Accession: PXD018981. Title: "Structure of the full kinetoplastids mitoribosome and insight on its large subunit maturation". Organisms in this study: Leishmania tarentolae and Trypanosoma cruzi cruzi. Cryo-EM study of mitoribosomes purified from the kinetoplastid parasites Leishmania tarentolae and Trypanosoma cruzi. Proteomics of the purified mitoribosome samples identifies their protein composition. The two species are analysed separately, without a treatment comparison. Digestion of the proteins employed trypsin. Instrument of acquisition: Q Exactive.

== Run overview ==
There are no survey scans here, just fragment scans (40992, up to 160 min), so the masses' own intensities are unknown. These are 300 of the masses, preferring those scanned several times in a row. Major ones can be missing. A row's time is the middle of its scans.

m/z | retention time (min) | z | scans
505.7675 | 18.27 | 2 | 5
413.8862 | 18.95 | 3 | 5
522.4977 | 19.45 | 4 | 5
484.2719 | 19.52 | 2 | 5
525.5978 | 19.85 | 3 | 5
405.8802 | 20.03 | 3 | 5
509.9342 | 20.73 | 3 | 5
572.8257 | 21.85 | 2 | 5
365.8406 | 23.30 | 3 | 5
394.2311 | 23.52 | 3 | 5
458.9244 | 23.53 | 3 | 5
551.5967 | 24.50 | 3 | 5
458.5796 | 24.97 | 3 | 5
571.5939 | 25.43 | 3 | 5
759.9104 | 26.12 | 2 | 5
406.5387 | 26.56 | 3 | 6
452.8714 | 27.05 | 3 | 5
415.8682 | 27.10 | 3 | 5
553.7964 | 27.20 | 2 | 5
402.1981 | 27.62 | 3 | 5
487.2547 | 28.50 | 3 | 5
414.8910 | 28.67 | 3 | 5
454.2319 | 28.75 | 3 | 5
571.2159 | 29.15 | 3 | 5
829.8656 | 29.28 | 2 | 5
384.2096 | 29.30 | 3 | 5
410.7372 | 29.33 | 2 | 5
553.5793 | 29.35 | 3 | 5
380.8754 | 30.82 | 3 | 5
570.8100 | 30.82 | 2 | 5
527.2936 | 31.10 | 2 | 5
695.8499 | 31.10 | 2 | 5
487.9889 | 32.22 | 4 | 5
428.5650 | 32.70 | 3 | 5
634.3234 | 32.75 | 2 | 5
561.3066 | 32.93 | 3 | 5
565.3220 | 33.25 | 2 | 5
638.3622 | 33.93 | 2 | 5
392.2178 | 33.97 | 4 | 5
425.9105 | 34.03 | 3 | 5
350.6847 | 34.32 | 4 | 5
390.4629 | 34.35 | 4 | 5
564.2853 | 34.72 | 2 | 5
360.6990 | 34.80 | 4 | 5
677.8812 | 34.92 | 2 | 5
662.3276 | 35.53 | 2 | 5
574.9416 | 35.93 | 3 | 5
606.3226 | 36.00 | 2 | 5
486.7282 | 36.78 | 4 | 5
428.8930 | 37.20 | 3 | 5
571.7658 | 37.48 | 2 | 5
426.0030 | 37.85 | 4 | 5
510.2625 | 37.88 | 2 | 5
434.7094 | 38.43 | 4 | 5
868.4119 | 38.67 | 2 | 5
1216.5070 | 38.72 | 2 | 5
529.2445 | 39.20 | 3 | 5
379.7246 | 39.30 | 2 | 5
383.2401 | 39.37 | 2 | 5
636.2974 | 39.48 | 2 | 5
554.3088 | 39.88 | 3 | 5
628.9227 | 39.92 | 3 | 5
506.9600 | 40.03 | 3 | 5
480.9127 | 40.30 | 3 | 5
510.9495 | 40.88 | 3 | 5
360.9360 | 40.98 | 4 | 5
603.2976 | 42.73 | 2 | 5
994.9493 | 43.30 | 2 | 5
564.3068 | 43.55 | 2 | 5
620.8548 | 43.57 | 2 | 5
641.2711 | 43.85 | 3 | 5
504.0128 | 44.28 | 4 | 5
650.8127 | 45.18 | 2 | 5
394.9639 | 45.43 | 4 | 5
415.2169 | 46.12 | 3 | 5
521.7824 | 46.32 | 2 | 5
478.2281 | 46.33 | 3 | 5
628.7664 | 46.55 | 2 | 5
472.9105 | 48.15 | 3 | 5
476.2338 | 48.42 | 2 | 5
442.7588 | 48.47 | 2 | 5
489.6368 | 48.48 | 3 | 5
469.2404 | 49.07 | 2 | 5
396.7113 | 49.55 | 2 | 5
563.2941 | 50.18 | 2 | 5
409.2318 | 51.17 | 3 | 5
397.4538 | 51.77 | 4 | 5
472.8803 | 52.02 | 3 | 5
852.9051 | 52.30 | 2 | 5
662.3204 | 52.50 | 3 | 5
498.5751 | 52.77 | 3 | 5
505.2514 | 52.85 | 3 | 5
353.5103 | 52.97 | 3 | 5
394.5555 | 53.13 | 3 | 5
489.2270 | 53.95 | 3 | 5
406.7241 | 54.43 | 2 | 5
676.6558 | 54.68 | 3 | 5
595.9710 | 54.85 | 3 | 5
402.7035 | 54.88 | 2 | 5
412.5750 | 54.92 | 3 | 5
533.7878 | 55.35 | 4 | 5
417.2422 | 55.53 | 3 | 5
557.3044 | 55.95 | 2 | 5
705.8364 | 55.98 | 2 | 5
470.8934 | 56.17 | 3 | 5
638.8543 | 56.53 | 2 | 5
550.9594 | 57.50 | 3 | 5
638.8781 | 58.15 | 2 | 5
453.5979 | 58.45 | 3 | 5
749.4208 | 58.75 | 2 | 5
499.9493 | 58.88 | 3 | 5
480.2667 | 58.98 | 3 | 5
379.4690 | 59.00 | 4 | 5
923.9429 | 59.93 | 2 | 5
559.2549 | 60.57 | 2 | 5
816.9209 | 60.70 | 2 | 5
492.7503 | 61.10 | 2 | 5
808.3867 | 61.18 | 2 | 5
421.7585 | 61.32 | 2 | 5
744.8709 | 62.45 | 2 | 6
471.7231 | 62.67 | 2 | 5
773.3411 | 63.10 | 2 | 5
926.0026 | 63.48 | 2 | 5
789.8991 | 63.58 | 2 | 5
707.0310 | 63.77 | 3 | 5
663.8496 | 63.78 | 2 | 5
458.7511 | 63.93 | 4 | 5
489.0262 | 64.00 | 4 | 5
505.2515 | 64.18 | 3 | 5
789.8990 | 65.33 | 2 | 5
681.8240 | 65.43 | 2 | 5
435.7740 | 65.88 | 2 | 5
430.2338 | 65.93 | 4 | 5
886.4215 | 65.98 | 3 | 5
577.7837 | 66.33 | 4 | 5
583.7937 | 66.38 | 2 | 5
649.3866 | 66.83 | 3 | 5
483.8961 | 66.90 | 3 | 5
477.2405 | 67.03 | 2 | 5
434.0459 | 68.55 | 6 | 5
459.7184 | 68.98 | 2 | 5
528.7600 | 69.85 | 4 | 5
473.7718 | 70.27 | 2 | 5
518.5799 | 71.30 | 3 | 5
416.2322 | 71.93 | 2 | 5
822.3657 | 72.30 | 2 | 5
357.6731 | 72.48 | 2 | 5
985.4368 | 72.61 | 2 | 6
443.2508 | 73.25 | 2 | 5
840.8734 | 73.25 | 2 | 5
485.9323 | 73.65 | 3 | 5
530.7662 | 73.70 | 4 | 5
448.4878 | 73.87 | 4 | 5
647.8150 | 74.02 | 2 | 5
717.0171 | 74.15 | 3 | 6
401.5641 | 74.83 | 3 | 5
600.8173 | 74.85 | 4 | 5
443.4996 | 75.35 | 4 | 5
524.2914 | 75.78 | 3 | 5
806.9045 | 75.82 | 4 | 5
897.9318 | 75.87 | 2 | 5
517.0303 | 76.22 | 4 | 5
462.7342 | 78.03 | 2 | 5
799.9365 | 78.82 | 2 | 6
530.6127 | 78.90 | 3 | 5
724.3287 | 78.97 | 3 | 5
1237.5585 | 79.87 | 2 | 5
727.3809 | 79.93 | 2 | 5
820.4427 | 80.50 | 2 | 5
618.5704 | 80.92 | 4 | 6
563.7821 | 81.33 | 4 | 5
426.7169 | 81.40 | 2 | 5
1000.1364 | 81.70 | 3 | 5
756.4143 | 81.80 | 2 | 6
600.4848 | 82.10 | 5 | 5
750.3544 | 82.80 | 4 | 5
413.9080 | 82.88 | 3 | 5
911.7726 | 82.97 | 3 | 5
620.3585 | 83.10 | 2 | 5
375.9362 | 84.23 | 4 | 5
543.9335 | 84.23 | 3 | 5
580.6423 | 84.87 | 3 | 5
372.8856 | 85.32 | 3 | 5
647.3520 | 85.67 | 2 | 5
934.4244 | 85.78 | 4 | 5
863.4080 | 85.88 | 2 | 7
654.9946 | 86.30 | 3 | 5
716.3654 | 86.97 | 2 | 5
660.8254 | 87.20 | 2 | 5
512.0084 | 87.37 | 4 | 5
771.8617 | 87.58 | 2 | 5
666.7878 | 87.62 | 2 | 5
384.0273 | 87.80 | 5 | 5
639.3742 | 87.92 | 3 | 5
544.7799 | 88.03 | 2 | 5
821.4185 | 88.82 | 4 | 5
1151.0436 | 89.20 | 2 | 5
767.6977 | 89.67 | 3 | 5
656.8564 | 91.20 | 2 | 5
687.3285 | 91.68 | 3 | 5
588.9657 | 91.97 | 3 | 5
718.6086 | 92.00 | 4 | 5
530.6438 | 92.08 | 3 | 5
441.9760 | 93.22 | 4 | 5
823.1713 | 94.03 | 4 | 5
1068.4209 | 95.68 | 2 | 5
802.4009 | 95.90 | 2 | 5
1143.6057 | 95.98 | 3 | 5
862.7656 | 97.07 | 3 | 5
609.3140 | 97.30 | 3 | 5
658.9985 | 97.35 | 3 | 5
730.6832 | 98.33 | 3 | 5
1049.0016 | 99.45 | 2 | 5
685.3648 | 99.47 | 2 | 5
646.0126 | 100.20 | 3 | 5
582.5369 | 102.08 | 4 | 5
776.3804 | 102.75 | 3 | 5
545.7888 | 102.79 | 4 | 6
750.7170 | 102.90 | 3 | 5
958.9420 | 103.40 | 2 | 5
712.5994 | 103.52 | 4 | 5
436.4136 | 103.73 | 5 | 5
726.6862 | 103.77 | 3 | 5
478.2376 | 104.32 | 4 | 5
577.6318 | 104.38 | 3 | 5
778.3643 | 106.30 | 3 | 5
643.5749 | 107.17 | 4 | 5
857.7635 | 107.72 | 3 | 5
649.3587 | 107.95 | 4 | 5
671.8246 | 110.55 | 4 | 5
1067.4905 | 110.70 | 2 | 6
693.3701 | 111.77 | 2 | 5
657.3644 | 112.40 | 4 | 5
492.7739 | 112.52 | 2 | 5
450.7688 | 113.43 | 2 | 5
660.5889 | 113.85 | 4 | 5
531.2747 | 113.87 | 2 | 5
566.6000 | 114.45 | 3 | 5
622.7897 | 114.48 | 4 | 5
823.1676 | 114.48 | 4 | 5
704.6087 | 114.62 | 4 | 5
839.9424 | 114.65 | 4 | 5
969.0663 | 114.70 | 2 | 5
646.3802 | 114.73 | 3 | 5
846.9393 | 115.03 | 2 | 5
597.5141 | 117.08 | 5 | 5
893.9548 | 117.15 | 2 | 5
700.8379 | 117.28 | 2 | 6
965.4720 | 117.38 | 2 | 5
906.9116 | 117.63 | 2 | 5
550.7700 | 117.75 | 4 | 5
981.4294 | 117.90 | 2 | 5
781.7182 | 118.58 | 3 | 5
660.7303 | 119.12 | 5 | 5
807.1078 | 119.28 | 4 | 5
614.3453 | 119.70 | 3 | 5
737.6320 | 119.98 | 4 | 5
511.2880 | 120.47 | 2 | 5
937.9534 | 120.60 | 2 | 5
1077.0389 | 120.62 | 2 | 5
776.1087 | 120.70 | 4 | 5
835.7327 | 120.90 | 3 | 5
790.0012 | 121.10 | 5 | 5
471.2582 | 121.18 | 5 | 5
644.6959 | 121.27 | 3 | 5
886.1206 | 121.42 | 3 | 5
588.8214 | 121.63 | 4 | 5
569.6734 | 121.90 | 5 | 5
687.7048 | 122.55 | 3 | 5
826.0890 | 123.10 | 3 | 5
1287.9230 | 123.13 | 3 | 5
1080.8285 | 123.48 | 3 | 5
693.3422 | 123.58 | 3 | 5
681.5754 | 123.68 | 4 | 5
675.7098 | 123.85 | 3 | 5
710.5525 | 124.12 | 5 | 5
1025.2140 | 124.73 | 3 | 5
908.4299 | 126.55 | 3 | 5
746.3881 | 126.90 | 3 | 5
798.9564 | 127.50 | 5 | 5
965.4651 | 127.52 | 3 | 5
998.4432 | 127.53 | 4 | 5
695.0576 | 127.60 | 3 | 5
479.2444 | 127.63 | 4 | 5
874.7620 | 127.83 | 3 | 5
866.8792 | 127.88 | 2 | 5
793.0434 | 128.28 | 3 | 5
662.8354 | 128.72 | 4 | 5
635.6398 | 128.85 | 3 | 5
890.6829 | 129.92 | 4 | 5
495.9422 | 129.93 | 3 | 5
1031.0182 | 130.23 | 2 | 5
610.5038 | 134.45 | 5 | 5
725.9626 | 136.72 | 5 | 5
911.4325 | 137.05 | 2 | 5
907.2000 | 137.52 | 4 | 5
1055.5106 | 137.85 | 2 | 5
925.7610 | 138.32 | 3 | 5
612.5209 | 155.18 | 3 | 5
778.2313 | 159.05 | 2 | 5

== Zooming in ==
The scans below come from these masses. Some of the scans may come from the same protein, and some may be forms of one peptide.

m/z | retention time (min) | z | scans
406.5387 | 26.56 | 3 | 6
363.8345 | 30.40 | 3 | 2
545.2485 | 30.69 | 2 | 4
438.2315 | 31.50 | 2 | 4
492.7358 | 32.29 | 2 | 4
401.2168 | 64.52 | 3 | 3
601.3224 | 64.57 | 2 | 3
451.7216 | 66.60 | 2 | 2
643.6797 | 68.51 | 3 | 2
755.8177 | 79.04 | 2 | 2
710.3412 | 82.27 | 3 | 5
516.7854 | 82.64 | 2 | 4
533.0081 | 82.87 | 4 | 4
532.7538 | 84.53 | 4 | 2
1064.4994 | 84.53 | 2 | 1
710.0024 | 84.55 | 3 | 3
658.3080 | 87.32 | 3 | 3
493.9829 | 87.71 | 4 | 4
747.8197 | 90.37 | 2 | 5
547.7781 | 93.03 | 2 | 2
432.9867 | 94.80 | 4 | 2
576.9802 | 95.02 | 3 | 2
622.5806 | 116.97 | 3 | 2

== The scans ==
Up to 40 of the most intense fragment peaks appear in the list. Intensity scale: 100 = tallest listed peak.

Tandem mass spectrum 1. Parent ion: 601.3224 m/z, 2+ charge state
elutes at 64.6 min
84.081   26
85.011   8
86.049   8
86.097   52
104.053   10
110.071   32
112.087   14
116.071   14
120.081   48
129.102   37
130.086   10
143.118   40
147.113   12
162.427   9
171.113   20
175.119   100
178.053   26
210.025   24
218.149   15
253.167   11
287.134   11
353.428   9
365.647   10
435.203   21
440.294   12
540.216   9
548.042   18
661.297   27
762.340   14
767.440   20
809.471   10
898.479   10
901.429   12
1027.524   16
Candidates, best first: {"GILRTPEMER": "99%"}
Protein: Uncharacterized protein (LtaPh_3224700, A0A640KQ02)
Fragment ions:
imm(L/I)	86.097
imm(M)	104.053
imm(R-NH3)	112.087
a2	143.118
b2	171.113
y1	175.119
y2-NH3	287.134
y3	435.203
b4	440.294
y5	661.297
y6	762.340
b7	767.440
b8	898.479
y7-NH3	901.429
b9	1027.524

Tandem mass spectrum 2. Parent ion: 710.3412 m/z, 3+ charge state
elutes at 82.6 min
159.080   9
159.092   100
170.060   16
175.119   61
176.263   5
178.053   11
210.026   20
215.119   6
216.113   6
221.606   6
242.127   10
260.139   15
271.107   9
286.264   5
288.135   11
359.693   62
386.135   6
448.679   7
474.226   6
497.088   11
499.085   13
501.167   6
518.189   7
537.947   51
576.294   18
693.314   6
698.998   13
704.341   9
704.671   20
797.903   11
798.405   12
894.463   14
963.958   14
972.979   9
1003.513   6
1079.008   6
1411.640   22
Candidates, best first: {"WTDDPIRFHQDNIC[Carbamidomethyl]RR": "90%"}
Protein: Uncharacterized protein (LtaPh_3224700, A0A640KQ02)
Fragment ions:
imm(W)	159.092
y1	175.119
a2	260.139
b2	288.135
y5^2	359.693
y3-NH3	474.226
b4	518.189
y13^3	576.294
precursor-H2O^3	704.341
precursor-NH3^3	704.671
y12-NH3^2	797.903
y12-NH3^2+i	798.405
b11	1411.640

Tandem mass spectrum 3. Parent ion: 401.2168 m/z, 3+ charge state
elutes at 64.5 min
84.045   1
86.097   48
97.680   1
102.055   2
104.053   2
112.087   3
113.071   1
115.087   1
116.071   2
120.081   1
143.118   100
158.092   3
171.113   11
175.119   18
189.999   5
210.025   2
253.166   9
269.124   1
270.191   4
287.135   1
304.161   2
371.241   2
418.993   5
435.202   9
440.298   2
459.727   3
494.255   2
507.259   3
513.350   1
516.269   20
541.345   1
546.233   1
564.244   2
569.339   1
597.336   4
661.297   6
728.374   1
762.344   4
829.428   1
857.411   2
Same neutral mass as scan 1, at another charge and at about the same time. Shared peaks include scan 1's b2, b4, y1, y3, y5 and y6.
Candidates, best first: {"GILRTPEMER": "99%"}
Protein: Uncharacterized protein (LtaPh_3224700, A0A640KQ02)
Fragment ions:
imm(E-H2O)	84.045
imm(L/I)	86.097
imm(E)	102.055
imm(M)	104.053
imm(R-NH3)	112.087
a2	143.118
y1-NH3	158.092
b2	171.113
y1	175.119
internal LR	270.191
y2-NH3	287.135
y2	304.161
internal LRT	371.241
y3	435.202
b4	440.298
y7^2	459.727
y8-H2O^2	507.259
a5	513.350
y8^2	516.269
b5	541.345
y4-H2O	546.233
y4	564.244
y5	661.297
y6	762.344

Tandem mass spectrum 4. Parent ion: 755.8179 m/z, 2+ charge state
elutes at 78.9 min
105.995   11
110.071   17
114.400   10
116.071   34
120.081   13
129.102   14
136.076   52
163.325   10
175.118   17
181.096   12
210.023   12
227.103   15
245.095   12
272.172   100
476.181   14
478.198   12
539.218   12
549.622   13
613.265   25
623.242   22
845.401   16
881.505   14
Candidates, best first: {"M[Oxidation]PEEYGNTWDPR": "90%"}
Protein: Uncharacterized protein (LtaPh_3224700, A0A640KQ02)
Fragment ions:
imm(Y)	136.076
y1	175.118
b2-CH4SO	181.096
internal PE	227.103
b2	245.095
y2	272.172
y7	845.401

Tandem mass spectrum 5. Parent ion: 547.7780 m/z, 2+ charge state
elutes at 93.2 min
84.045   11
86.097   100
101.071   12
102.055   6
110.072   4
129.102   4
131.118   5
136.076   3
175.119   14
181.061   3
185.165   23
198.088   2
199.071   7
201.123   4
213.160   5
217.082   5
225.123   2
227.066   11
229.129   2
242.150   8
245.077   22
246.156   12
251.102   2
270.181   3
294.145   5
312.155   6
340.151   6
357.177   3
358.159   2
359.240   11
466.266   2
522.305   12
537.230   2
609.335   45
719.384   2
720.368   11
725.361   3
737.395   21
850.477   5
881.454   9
Candidates, best first: {"EDLQSYLAR": "99%"}
Protein: Uncharacterized protein (LtaPh_3224700, A0A640KQ02)
Fragment ions:
imm(E-H2O)	84.045
imm(L/I)	86.097
imm(Q)	101.071
a1	102.055
imm(Y)	136.076
y1	175.119
a2	217.082
b2-H2O	227.066
y2-NH3	229.129
internal LQ	242.150
b2	245.077
y2	246.156
internal SY	251.102
b3-H2O	340.151
internal DLQ	357.177
b3	358.159
y3	359.240
y4	522.305
y5	609.335
y6-H2O	719.384
y6-NH3	720.368
y6	737.395
y7	850.477
Another precursor seems to contribute: VIGVMQTFAK [z=2] - b2 213.160, b3 270.181, y4 466.266, y6 725.361, y8 881.454

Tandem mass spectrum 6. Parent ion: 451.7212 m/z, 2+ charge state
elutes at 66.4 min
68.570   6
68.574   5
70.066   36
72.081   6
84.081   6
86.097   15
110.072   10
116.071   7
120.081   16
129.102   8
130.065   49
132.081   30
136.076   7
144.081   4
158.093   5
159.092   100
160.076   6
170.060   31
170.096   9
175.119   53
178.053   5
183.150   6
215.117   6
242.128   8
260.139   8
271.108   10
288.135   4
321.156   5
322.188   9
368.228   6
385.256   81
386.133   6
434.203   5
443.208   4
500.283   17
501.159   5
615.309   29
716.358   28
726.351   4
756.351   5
Candidates, best first: {"WTDDPIR": "99%"}
Protein: Uncharacterized protein (LtaPh_3224700, A0A640KQ02)
Fragment ions:
imm(P)	70.066
imm(L/I)	86.097
y1-NH3	158.093
imm(W)	159.092
y1	175.119
a2	260.139
b2	288.135
y3-NH3	368.228
y3	385.256
precursor-NH3^2	443.208
y4	500.283
y5	615.309
y6	716.358

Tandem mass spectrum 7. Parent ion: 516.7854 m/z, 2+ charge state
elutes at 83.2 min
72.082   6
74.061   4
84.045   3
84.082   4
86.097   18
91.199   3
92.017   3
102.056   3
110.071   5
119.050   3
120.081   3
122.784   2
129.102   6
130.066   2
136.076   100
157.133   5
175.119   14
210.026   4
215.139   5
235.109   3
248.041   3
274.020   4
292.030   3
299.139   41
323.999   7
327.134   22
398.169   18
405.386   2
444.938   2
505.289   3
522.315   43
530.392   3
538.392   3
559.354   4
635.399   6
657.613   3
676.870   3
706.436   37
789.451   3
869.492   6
Candidates, best first: {"YYALPHLR": "99%"}
Protein: Uncharacterized protein (LtaPh_3224700, A0A640KQ02)
Fragment ions:
imm(L/I)	86.097
imm(H)	110.071
imm(Y)	136.076
y1	175.119
internal YA	235.109
a2	299.139
b2	327.134
b3	398.169
y4-NH3	505.289
y4	522.315
y5	635.399
y6	706.436
y7	869.492

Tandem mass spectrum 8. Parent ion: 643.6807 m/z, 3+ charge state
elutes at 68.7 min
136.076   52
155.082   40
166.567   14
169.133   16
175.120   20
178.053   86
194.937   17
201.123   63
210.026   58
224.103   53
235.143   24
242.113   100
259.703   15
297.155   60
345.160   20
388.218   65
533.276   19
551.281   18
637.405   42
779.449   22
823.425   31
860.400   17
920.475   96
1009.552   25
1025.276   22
Candidates, best first: {"GPSMPVKLAQPSGKYPSGK": "90%"}
Protein: Uncharacterized protein (LtaPh_3224700, A0A640KQ02)
Fragment ions:
imm(Y)	136.076
b2	155.082
b3-H2O	224.103
b3	242.113
internal AQP	297.155
y4	388.218
y5-H2O	533.276
y5	551.281
internal PVKLAQ	637.405
y8	823.425
y9	920.475
b10	1009.552

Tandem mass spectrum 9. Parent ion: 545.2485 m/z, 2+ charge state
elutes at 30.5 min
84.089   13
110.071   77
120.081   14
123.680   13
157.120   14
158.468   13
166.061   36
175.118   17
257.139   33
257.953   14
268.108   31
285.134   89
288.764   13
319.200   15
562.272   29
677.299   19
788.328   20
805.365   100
Candidates, best first: {"FHQDNIC[Carbamidomethyl]R": "99%"}
Protein: Uncharacterized protein (LtaPh_3224700, A0A640KQ02)
Fragment ions:
imm(H)	110.071
imm(F)	120.081
y1	175.118
a2	257.139
b2	285.134
y4	562.272
y5	677.299
y6-NH3	788.328

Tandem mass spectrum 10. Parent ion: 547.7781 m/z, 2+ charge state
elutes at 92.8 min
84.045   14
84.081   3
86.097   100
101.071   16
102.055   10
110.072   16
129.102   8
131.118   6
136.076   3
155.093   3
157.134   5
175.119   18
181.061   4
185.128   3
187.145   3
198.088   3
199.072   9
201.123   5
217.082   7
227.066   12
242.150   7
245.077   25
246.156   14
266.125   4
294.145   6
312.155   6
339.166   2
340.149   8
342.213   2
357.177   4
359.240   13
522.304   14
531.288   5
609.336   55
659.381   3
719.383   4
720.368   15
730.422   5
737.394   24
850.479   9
Same precursor as scan 5 and at about the same time. Recurring here: scan 5's b2, y1, y2, y3, y4, y5, y6 and y7.
Candidates, best first: {"EDLQSYLAR": "99%"}
Protein: Uncharacterized protein (LtaPh_3224700, A0A640KQ02)
Fragment ions:
imm(E-H2O)	84.045
imm(L/I)	86.097
imm(Q)	101.071
a1	102.055
imm(Y)	136.076
internal LA-CO	157.134
y1	175.119
internal LA	185.128
a2	217.082
b2-H2O	227.066
internal LQ	242.150
b2	245.077
y2	246.156
b3-H2O	340.149
y3-NH3	342.213
internal DLQ	357.177
y3	359.240
y4	522.304
y5	609.336
y6-H2O	719.383
y6-NH3	720.368
y6	737.394
y7	850.479

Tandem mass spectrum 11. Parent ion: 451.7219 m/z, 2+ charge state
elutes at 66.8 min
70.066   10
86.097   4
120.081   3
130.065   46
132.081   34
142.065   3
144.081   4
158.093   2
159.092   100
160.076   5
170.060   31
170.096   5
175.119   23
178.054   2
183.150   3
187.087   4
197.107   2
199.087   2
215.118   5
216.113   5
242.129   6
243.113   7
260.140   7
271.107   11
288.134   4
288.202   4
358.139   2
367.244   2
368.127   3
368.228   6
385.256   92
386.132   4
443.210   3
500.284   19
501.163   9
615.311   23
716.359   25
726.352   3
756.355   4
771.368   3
The same precursor as scan 6 and at about the same time. The peaks in common include scan 6's b2, y1, y3, y4, y5 and y6.
Candidates, best first: {"WTDDPIR": "99%"}
Protein: Uncharacterized protein (LtaPh_3224700, A0A640KQ02)
Fragment ions:
imm(P)	70.066
imm(L/I)	86.097
y1-NH3	158.093
imm(W)	159.092
y1	175.119
y4-NH3^2	242.129
a2	260.140
b2	288.134
y2	288.202
y3-H2O	367.244
y3-NH3	368.228
y3	385.256
precursor-NH3^2	443.210
y4	500.284
y5	615.311
y6	716.359

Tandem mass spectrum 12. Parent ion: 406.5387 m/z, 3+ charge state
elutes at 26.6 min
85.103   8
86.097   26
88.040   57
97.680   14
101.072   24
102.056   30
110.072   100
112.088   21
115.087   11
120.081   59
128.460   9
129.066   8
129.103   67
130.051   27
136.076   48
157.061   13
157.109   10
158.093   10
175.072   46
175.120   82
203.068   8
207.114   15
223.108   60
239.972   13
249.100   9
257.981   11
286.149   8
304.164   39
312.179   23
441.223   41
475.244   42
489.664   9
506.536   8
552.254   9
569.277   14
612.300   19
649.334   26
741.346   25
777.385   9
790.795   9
Candidates, best first: {"SYRIEQHER": "99%"}
Protein: Uncharacterized protein (LtaPh_3224700, A0A640KQ02)
Fragment ions:
imm(L/I)	86.097
imm(Q)	101.072
imm(E)	102.056
imm(H)	110.072
imm(R-NH3)	112.088
imm(Y)	136.076
y1-H2O	157.109
y1-NH3	158.093
y1	175.120
a2	223.108
y2-H2O	286.149
y2	304.164
y3	441.223
y4-NH3	552.254
y4	569.277
b5	649.334
b6	777.385

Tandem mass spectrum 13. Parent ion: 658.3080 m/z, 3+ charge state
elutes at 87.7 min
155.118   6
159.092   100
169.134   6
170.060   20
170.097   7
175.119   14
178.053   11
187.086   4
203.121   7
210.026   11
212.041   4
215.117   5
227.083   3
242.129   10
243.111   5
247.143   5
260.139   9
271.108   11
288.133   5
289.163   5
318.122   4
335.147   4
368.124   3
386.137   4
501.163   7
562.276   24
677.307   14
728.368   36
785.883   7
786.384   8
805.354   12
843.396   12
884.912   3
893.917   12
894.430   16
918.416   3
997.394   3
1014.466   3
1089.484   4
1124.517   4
Against scan 9, this peptide measures about 883.42 Da heavier. Shared peaks include scan 9's y1, y4 and y5.
Candidates, best first: {"WTDDPIRFHQDNIC[Carbamidomethyl]R": "99%"}
Protein: Uncharacterized protein (LtaPh_3224700, A0A640KQ02)
Fragment ions:
imm(W)	159.092
y1	175.119
a2	260.139
b2	288.133
y2-NH3	318.122
y2	335.147
y4	562.276
y5	677.307
y11^2	728.368
y12^2	785.883
y12^2+i	786.384
y6	805.354
y13^2	843.396
y14-H2O^2	884.912
y14^2	893.917
b8-NH3	1014.466
y8	1089.484

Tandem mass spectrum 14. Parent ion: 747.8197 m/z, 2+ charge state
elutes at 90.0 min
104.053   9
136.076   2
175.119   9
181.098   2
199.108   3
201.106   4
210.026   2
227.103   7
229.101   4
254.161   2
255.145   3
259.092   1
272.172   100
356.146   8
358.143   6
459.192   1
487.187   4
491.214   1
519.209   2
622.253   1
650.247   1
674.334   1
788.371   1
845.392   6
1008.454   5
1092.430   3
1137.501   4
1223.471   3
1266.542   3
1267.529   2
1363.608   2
Compared with scan 4, the neutral mass is about 16.00 Da lighter. The peaks in common include scan 4's y1, y2 and y7. Shifted by that mass: that scan's b2 to 229.101.
Candidates, best first: {"MPEEYGNTWDPR": "99%"}
Protein: Uncharacterized protein (LtaPh_3224700, A0A640KQ02)
Fragment ions:
imm(M)	104.053
imm(Y)	136.076
y1	175.119
internal PE-CO	199.108
a2	201.106
internal PE	227.103
b2	229.101
y2-H2O	254.161
y2-NH3	255.145
internal EE	259.092
y2	272.172
internal PEE	356.146
b3	358.143
a4	459.192
b4	487.187
internal PEEY	519.209
a5	622.253
b5	650.247
y5	674.334
y6	788.371
y7	845.392
y8	1008.454
y9	1137.501
b10	1223.471
y10	1266.542
y11	1363.608

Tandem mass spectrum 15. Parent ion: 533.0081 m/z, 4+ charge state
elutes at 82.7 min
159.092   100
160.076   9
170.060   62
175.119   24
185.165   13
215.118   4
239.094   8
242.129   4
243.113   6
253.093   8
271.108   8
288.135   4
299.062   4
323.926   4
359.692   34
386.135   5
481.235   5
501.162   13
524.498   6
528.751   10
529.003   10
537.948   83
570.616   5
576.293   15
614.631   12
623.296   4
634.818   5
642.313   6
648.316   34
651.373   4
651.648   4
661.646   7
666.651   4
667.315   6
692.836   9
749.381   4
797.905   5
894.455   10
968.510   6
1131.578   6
Same neutral mass as scan 2, at another charge and at about the same time. The peaks in common include scan 2's b2, y1, y5^2 and y13^3.
Candidates, best first: {"WTDDPIRFHQDNIC[Carbamidomethyl]RR": "99%"}
Protein: Uncharacterized protein (LtaPh_3224700, A0A640KQ02)
Fragment ions:
imm(W)	159.092
y1	175.119
b2	288.135
y5^2	359.692
y7^2	481.235
precursor-NH3^4	528.751
precursor-NH3^4+i	529.003
y12^3	537.948
y13^3	576.293
y14^3	614.631
y9^2	623.296
y15^3	648.316
internal PIRFH	651.373
y10-NH3^2	692.836
y11-NH3^2	749.381
y12-NH3^2	797.905

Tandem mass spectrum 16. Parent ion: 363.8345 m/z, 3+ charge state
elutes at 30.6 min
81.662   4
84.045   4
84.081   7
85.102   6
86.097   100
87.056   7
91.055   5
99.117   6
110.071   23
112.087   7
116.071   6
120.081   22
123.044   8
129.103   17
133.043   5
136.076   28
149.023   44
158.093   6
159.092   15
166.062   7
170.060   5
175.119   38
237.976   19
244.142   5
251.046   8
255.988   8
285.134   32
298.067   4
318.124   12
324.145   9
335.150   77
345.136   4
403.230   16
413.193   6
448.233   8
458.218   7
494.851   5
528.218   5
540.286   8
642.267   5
Candidates, best first: {"FHQDNIC[Carbamidomethyl]R": "99%"}
Protein: Uncharacterized protein (LtaPh_3224700, A0A640KQ02)
Fragment ions:
imm(Q-NH3)	84.045
imm(L/I)	86.097
imm(N)	87.056
imm(H)	110.071
imm(R-NH3)	112.087
imm(F)	120.081
imm(C(cam))	133.043
y1-NH3	158.093
y1	175.119
b2	285.134
y2-NH3	318.124
y2	335.150
b3	413.193
y3	448.233
b4	528.218
b5	642.267

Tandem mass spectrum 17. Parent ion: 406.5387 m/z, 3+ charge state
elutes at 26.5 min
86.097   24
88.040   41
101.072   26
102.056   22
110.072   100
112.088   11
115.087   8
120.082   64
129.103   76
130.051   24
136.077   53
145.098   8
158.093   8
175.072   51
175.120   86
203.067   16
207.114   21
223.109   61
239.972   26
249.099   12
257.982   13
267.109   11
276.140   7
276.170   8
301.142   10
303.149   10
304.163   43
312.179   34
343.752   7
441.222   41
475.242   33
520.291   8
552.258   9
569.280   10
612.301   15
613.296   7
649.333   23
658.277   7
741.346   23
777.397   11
The same precursor as scan 12 and at about the same time. The peaks in common include scan 12's b5, b6, y1, y2, y3 and y4.
Candidates, best first: {"SYRIEQHER": "99%"}
Protein: Uncharacterized protein (LtaPh_3224700, A0A640KQ02)
Fragment ions:
imm(L/I)	86.097
imm(Q)	101.072
imm(E)	102.056
imm(H)	110.072
imm(R-NH3)	112.088
imm(Y)	136.077
y1-NH3	158.093
y1	175.120
a2	223.109
internal HE-H2O	249.099
internal HE	267.109
y4-H2O^2	276.140
y2	304.163
y3	441.222
b4	520.291
y4-NH3	552.258
y4	569.280
b5	649.333
b6	777.397

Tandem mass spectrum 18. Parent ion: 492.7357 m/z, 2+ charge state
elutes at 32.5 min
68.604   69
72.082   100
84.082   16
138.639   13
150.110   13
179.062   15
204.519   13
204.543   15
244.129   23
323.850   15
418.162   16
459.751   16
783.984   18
Candidates, best first: {"SGVEWHNR": "60%"}
Protein: Uncharacterized protein (LtaPh_3224700, A0A640KQ02), if the peptide is right
Fragment ions:
imm(V)	72.082
b3	244.129

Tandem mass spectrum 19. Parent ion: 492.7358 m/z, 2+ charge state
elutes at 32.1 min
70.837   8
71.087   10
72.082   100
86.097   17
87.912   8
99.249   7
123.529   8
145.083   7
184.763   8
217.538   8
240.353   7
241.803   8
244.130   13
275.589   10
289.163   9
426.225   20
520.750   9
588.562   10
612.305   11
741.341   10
Candidates, best first: {"SGVEWHNR": "99%"}
Protein: Uncharacterized protein (LtaPh_3224700, A0A640KQ02)
Fragment ions:
imm(V)	72.082
b3	244.130
y2	289.163
y3	426.225
y4	612.305
y5	741.341

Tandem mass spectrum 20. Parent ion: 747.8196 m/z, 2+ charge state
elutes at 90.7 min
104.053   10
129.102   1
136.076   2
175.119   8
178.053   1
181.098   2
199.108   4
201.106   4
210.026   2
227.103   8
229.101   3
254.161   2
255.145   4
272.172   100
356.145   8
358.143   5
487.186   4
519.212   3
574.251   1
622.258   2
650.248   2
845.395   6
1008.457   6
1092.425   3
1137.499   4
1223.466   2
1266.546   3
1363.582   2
Same precursor as scan 14. Shared peaks include that scan's b10, y1, y2, y7, y8, y9, y10 and y11.
Candidates, best first: {"MPEEYGNTWDPR": "99%"}
Protein: Uncharacterized protein (LtaPh_3224700, A0A640KQ02)
Fragment ions:
imm(M)	104.053
imm(Y)	136.076
y1	175.119
internal PE-CO	199.108
a2	201.106
internal PE	227.103
b2	229.101
y2-H2O	254.161
y2-NH3	255.145
y2	272.172
internal PEE	356.145
b3	358.143
b4	487.186
internal PEEY	519.212
a5	622.258
b5	650.248
y7	845.395
y8	1008.457
y9	1137.499
b10	1223.466
y10	1266.546
y11	1363.582

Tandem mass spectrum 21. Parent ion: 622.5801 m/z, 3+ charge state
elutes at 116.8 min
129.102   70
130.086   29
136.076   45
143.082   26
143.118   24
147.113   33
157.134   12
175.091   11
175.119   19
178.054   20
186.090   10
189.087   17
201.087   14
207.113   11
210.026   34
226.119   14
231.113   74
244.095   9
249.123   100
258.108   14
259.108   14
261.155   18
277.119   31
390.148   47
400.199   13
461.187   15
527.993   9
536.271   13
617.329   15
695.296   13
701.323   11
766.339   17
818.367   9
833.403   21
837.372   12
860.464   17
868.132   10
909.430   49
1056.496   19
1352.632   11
Candidates, best first: unidentified

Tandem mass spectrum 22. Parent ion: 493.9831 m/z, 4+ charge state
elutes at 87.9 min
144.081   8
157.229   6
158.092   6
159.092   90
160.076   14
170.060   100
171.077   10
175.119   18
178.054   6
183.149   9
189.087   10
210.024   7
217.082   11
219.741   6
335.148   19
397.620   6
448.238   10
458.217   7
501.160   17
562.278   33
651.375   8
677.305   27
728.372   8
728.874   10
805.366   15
The same neutral mass as scan 13, at another charge and at about the same time. Recurring here: scan 13's y1, y2, y4, y5, y6 and y11^2.
Candidates, best first: {"WTDDPIRFHQDNIC[Carbamidomethyl]R": "99%"}
Protein: Uncharacterized protein (LtaPh_3224700, A0A640KQ02)
Fragment ions:
y1-NH3	158.092
imm(W)	159.092
y1	175.119
internal TD-CO	189.087
internal TD	217.082
y2	335.148
y3	448.238
y4	562.278
internal PIRFH	651.375
y5	677.305
y11^2	728.372
y11^2+i	728.874
y6	805.366

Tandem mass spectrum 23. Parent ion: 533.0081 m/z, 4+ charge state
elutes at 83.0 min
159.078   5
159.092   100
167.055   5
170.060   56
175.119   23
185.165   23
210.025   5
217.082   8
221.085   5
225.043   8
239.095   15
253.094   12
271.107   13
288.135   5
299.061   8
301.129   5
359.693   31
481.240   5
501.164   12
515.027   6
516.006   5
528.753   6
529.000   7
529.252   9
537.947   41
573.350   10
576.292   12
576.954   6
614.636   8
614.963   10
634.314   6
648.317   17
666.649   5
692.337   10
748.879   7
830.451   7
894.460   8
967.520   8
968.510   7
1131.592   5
The same precursor as scan 15 and at about the same time. Recurring here: that scan's b2, y1, y5^2, y7^2, y12^3, y13^3, y14^3 and y15^3.
Candidates, best first: {"WTDDPIRFHQDNIC[Carbamidomethyl]RR": "90%"}
Protein: Uncharacterized protein (LtaPh_3224700, A0A640KQ02)
Fragment ions:
imm(W)	159.092
y1	175.119
internal TD	217.082
b2	288.135
y5^2	359.693
y7^2	481.240
precursor-NH3^4	528.753
precursor-NH3^4+i	529.000
precursor-NH3^4+2i	529.252
y12^3	537.947
y13^3	576.292
y14^3	614.636
y15^3	648.317
y10-H2O^2	692.337
y11-H2O^2	748.879

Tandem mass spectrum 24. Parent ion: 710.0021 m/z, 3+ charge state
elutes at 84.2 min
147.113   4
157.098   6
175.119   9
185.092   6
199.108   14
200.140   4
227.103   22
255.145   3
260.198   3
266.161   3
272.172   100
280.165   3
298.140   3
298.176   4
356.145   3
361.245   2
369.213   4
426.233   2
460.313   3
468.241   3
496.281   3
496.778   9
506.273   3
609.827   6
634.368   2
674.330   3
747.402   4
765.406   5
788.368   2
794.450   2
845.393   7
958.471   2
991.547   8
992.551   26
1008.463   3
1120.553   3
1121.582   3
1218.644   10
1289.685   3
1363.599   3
Compared with scan 14, the neutral mass is about 633.36 Da heavier. Shared peaks include that scan's y1, y2, y5, y6, y7, y8 and y11. Shifted by that mass: scan 14's b4 to 1120.553 (b10 here).
Candidates, best first: {"SPLAHKMPEEYGNTWDPR": "99%"}
Protein: Uncharacterized protein (LtaPh_3224700, A0A640KQ02)
Fragment ions:
a2	157.098
y1	175.119
b2	185.092
internal PE-CO	199.108
internal PE	227.103
y2-NH3	255.145
internal HK	266.161
y2	272.172
b3-H2O	280.165
b3	298.176
internal PEE	356.145
b4	369.213
internal AHKM	468.241
b5	506.273
b6	634.368
y5	674.330
b7-H2O	747.402
b7	765.406
y6	788.368
y7	845.393
y8	1008.463
b10	1120.553
y11	1363.599
Another precursor seems to contribute: KAPEPTAFDVTLK [z=2] - y1 147.113, b2 200.140, y2 260.198, y3 361.245, b4 426.233, y4 460.313, y9 991.547

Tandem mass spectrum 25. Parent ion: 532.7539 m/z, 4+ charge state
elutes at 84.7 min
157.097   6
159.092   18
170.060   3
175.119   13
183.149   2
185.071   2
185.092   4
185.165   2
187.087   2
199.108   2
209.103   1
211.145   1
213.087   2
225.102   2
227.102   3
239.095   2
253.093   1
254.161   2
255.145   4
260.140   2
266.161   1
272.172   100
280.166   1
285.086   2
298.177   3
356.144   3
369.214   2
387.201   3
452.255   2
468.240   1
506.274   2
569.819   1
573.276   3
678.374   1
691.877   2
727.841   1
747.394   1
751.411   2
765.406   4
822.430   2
Same neutral mass as scan 24, at another charge and at about the same time. Shared peaks include that scan's b2, b3, b4, b5, b7, y1 and y2.
Candidates, best first: {"SPLAHKMPEEYGNTWDPR": "99%"}
Protein: Uncharacterized protein (LtaPh_3224700, A0A640KQ02)
Fragment ions:
a2	157.097
imm(W)	159.092
y1	175.119
internal PL-CO	183.149
b2	185.092
internal PE-CO	199.108
internal AH	209.103
internal PL	211.145
internal DP	213.087
internal PE	227.102
y2-H2O	254.161
y2-NH3	255.145
internal HK	266.161
y2	272.172
b3-H2O	280.166
b3	298.177
internal PEE	356.144
b4	369.214
y3	387.201
internal AHKM	468.240
b5	506.274
y4	573.276
internal PLAHKM	678.374
b13^2	727.841
b7-H2O	747.394
b7	765.406

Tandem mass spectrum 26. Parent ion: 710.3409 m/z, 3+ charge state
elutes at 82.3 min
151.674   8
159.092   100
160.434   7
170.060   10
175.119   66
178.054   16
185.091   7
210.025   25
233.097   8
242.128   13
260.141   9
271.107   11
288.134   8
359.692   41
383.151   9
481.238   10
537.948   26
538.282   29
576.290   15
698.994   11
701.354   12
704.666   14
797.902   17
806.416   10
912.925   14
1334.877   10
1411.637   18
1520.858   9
The same precursor as scan 2 and at about the same time. Recurring here: scan 2's b2, b11, y1, y5^2 and y13^3.
Candidates, best first: {"WTDDPIRFHQDNIC[Carbamidomethyl]RR": "90%"}
Protein: Uncharacterized protein (LtaPh_3224700, A0A640KQ02)
Fragment ions:
imm(W)	159.092
y1	175.119
a2	260.141
b2	288.134
y5^2	359.692
y7^2	481.238
y13^3	576.290
y10^2	701.354
precursor-NH3^3	704.666
y12-NH3^2	797.902
y12^2	806.416
y14-NH3^2	912.925
b11	1411.637

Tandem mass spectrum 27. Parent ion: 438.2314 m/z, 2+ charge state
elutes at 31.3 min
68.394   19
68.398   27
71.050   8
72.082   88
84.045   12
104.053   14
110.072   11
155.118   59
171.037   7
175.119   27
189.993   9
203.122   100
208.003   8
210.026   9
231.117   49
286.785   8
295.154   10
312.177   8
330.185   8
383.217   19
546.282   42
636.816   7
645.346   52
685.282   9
Candidates, best first: {"VMVYAHR": "99%"}
Protein: Uncharacterized protein (LtaPh_3224700, A0A640KQ02)
Fragment ions:
imm(V)	72.082
imm(M)	104.053
imm(H)	110.072
y1	175.119
a2	203.122
b2	231.117
y2-NH3	295.154
y2	312.177
b3	330.185
y3	383.217
y4	546.282
y5	645.346

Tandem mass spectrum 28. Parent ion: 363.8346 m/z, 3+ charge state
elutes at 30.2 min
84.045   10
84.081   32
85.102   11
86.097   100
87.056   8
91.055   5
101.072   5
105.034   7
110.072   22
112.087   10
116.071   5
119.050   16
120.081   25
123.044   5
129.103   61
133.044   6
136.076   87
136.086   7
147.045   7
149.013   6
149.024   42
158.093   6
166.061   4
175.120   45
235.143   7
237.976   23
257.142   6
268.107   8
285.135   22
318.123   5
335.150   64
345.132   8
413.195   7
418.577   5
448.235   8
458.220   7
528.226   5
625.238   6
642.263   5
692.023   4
Same precursor as scan 16 and at about the same time. Recurring here: scan 16's b2, b3, b4, b5, y1, y2 and y3.
Candidates, best first: {"FHQDNIC[Carbamidomethyl]R": "99%"}
Protein: Uncharacterized protein (LtaPh_3224700, A0A640KQ02)
Fragment ions:
imm(Q-NH3)	84.045
imm(L/I)	86.097
imm(N)	87.056
imm(Q)	101.072
imm(H)	110.072
imm(R-NH3)	112.087
imm(F)	120.081
imm(C(cam))	133.044
y1-NH3	158.093
y1	175.120
a2	257.142
b2	285.135
y2-NH3	318.123
y2	335.150
b3	413.195
y3	448.235
b4	528.226
b5-NH3	625.238
b5	642.263

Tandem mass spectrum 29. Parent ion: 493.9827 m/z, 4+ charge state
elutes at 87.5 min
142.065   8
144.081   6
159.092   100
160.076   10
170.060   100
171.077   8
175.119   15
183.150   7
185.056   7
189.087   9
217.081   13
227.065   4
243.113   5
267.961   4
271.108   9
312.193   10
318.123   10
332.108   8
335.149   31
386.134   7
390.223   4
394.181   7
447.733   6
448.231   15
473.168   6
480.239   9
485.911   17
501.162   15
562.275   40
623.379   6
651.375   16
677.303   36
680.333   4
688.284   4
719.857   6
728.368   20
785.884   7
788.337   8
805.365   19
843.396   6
Same neutral mass as scan 13, in a different charge state and at about the same time. Recurring here: scan 13's y1, y2, y4, y5, y6, y11^2, y12^2 and y13^2.
Candidates, best first: {"WTDDPIRFHQDNIC[Carbamidomethyl]R": "99%"}
Protein: Uncharacterized protein (LtaPh_3224700, A0A640KQ02)
Fragment ions:
imm(W)	159.092
y1	175.119
internal TD-CO	189.087
internal TD	217.081
y2-NH3	318.123
internal TDD	332.108
y2	335.149
y6-H2O^2	394.181
y3	448.231
y11^3	485.911
y4	562.275
internal PIRFH	651.375
y5	677.303
y11-NH3^2	719.857
y11^2	728.368
y12^2	785.884
y6-NH3	788.337
y6	805.365
y13^2	843.396

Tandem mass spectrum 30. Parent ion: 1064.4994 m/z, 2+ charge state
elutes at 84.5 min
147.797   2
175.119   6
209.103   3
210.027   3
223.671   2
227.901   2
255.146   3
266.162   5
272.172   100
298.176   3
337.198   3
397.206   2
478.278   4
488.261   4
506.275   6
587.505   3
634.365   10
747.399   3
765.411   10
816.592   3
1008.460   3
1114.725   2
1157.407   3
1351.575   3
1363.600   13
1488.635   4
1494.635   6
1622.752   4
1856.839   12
The same neutral mass as scan 24, in a different charge state and at about the same time. The peaks in common include scan 24's b3, b5, b6, b7, y1, y2, y8 and y11.
Candidates, best first: {"SPLAHKMPEEYGNTWDPR": "90%"}
Protein: Uncharacterized protein (LtaPh_3224700, A0A640KQ02)
Fragment ions:
y1	175.119
internal AH	209.103
y2-NH3	255.146
internal HK	266.162
y2	272.172
b3	298.176
internal AHK	337.198
internal HKM	397.206
a5	478.278
b5-H2O	488.261
b5	506.275
b6	634.365
b7-H2O	747.399
b7	765.411
y8	1008.460
y11	1363.600
y12	1494.635
y13	1622.752
b16	1856.839

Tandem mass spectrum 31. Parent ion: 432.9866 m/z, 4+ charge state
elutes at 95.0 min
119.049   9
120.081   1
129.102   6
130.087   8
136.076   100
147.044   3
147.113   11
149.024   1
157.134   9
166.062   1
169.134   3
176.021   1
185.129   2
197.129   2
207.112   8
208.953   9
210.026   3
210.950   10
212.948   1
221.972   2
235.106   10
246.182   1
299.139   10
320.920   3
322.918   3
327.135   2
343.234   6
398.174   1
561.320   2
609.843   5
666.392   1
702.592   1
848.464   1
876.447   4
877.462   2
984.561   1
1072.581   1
Candidates, best first: {"YYALPHLRGPSMPVK": "99%"}
Protein: Uncharacterized protein (LtaPh_3224700, A0A640KQ02)
Fragment ions:
y1-H2O	129.102
y1-NH3	130.087
imm(Y)	136.076
y1	147.113
internal AL-CO	157.134
internal PV-CO	169.134
internal AL	185.129
internal PV	197.129
y2	246.182
a2	299.139
b2	327.135
y3	343.234
b3	398.174
y10^2	561.320
y11^2	609.843
y12^2	666.392
y9	984.561

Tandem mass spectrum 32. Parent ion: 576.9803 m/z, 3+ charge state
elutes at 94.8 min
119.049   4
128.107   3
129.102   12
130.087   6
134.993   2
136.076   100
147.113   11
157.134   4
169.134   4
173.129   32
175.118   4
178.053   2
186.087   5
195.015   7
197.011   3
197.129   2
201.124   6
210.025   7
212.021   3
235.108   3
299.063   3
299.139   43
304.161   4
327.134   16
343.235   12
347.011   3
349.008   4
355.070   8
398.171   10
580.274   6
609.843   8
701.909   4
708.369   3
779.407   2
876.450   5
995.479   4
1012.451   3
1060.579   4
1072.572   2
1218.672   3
The same neutral mass as scan 31, at another charge and at about the same time. Shared peaks include scan 31's b2, b3, y1, y3 and y11^2.
Candidates, best first: {"YYALPHLRGPSMPVK": "90%"}
Protein: Uncharacterized protein (LtaPh_3224700, A0A640KQ02)
Fragment ions:
y1-H2O	129.102
y1-NH3	130.087
imm(Y)	136.076
y1	147.113
internal PV-CO	169.134
internal PV	197.129
internal YA	235.108
a2	299.139
b2	327.134
y3	343.235
b3	398.171
y11^2	609.843
y13^2	701.909
y11	1218.672

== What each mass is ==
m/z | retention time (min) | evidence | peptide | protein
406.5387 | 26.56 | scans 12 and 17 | SYRIEQHER | Uncharacterized protein (A0A640KQ02)
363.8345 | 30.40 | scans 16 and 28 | FHQDNIC[Carbamidomethyl]R | Uncharacterized protein (A0A640KQ02)
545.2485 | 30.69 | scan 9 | FHQDNIC[Carbamidomethyl]R | Uncharacterized protein (A0A640KQ02)
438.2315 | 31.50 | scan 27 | VMVYAHR | Uncharacterized protein (A0A640KQ02)
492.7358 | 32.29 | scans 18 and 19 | SGVEWHNR | Uncharacterized protein (A0A640KQ02)
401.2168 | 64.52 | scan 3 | GILRTPEMER | Uncharacterized protein (A0A640KQ02)
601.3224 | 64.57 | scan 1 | GILRTPEMER | Uncharacterized protein (A0A640KQ02)
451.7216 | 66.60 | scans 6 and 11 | WTDDPIR | Uncharacterized protein (A0A640KQ02)
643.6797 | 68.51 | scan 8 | GPSMPVKLAQPSGKYPSGK | Uncharacterized protein (A0A640KQ02)
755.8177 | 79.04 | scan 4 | M[Oxidation]PEEYGNTWDPR | Uncharacterized protein (A0A640KQ02)
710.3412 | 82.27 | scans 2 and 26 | WTDDPIRFHQDNIC[Carbamidomethyl]RR | Uncharacterized protein (A0A640KQ02)
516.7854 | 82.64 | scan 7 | YYALPHLR | Uncharacterized protein (A0A640KQ02)
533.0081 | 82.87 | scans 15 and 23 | WTDDPIRFHQDNIC[Carbamidomethyl]RR | Uncharacterized protein (A0A640KQ02)
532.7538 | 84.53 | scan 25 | SPLAHKMPEEYGNTWDPR | Uncharacterized protein (A0A640KQ02)
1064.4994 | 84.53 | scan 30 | SPLAHKMPEEYGNTWDPR | Uncharacterized protein (A0A640KQ02)
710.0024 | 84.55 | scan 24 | SPLAHKMPEEYGNTWDPR | Uncharacterized protein (A0A640KQ02)
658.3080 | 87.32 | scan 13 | WTDDPIRFHQDNIC[Carbamidomethyl]R | Uncharacterized protein (A0A640KQ02)
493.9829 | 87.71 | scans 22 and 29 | WTDDPIRFHQDNIC[Carbamidomethyl]R | Uncharacterized protein (A0A640KQ02)
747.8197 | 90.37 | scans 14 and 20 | MPEEYGNTWDPR | Uncharacterized protein (A0A640KQ02)
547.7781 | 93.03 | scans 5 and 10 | EDLQSYLAR | Uncharacterized protein (A0A640KQ02)
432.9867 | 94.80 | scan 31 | YYALPHLRGPSMPVK | Uncharacterized protein (A0A640KQ02)
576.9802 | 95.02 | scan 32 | YYALPHLRGPSMPVK | Uncharacterized protein (A0A640KQ02)
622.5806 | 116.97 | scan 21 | unassigned | -

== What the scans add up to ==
- Scans 1, 2, 3, 4, 5, 6, 7, 8, 9, 10, 11, 12, 13, 14, 15, 16, 17, 19, 20, 22, 23, 24, 25, 26, 27, 28, 29, 30, 31 and 32: 14 peptides of Uncharacterized protein (LtaPh_3224700, A0A640KQ02). These scans cover residues 20-26, 42-67, 82-97, 149-157 and 212-257 of its 284 residues. Scan 18 may belong here too.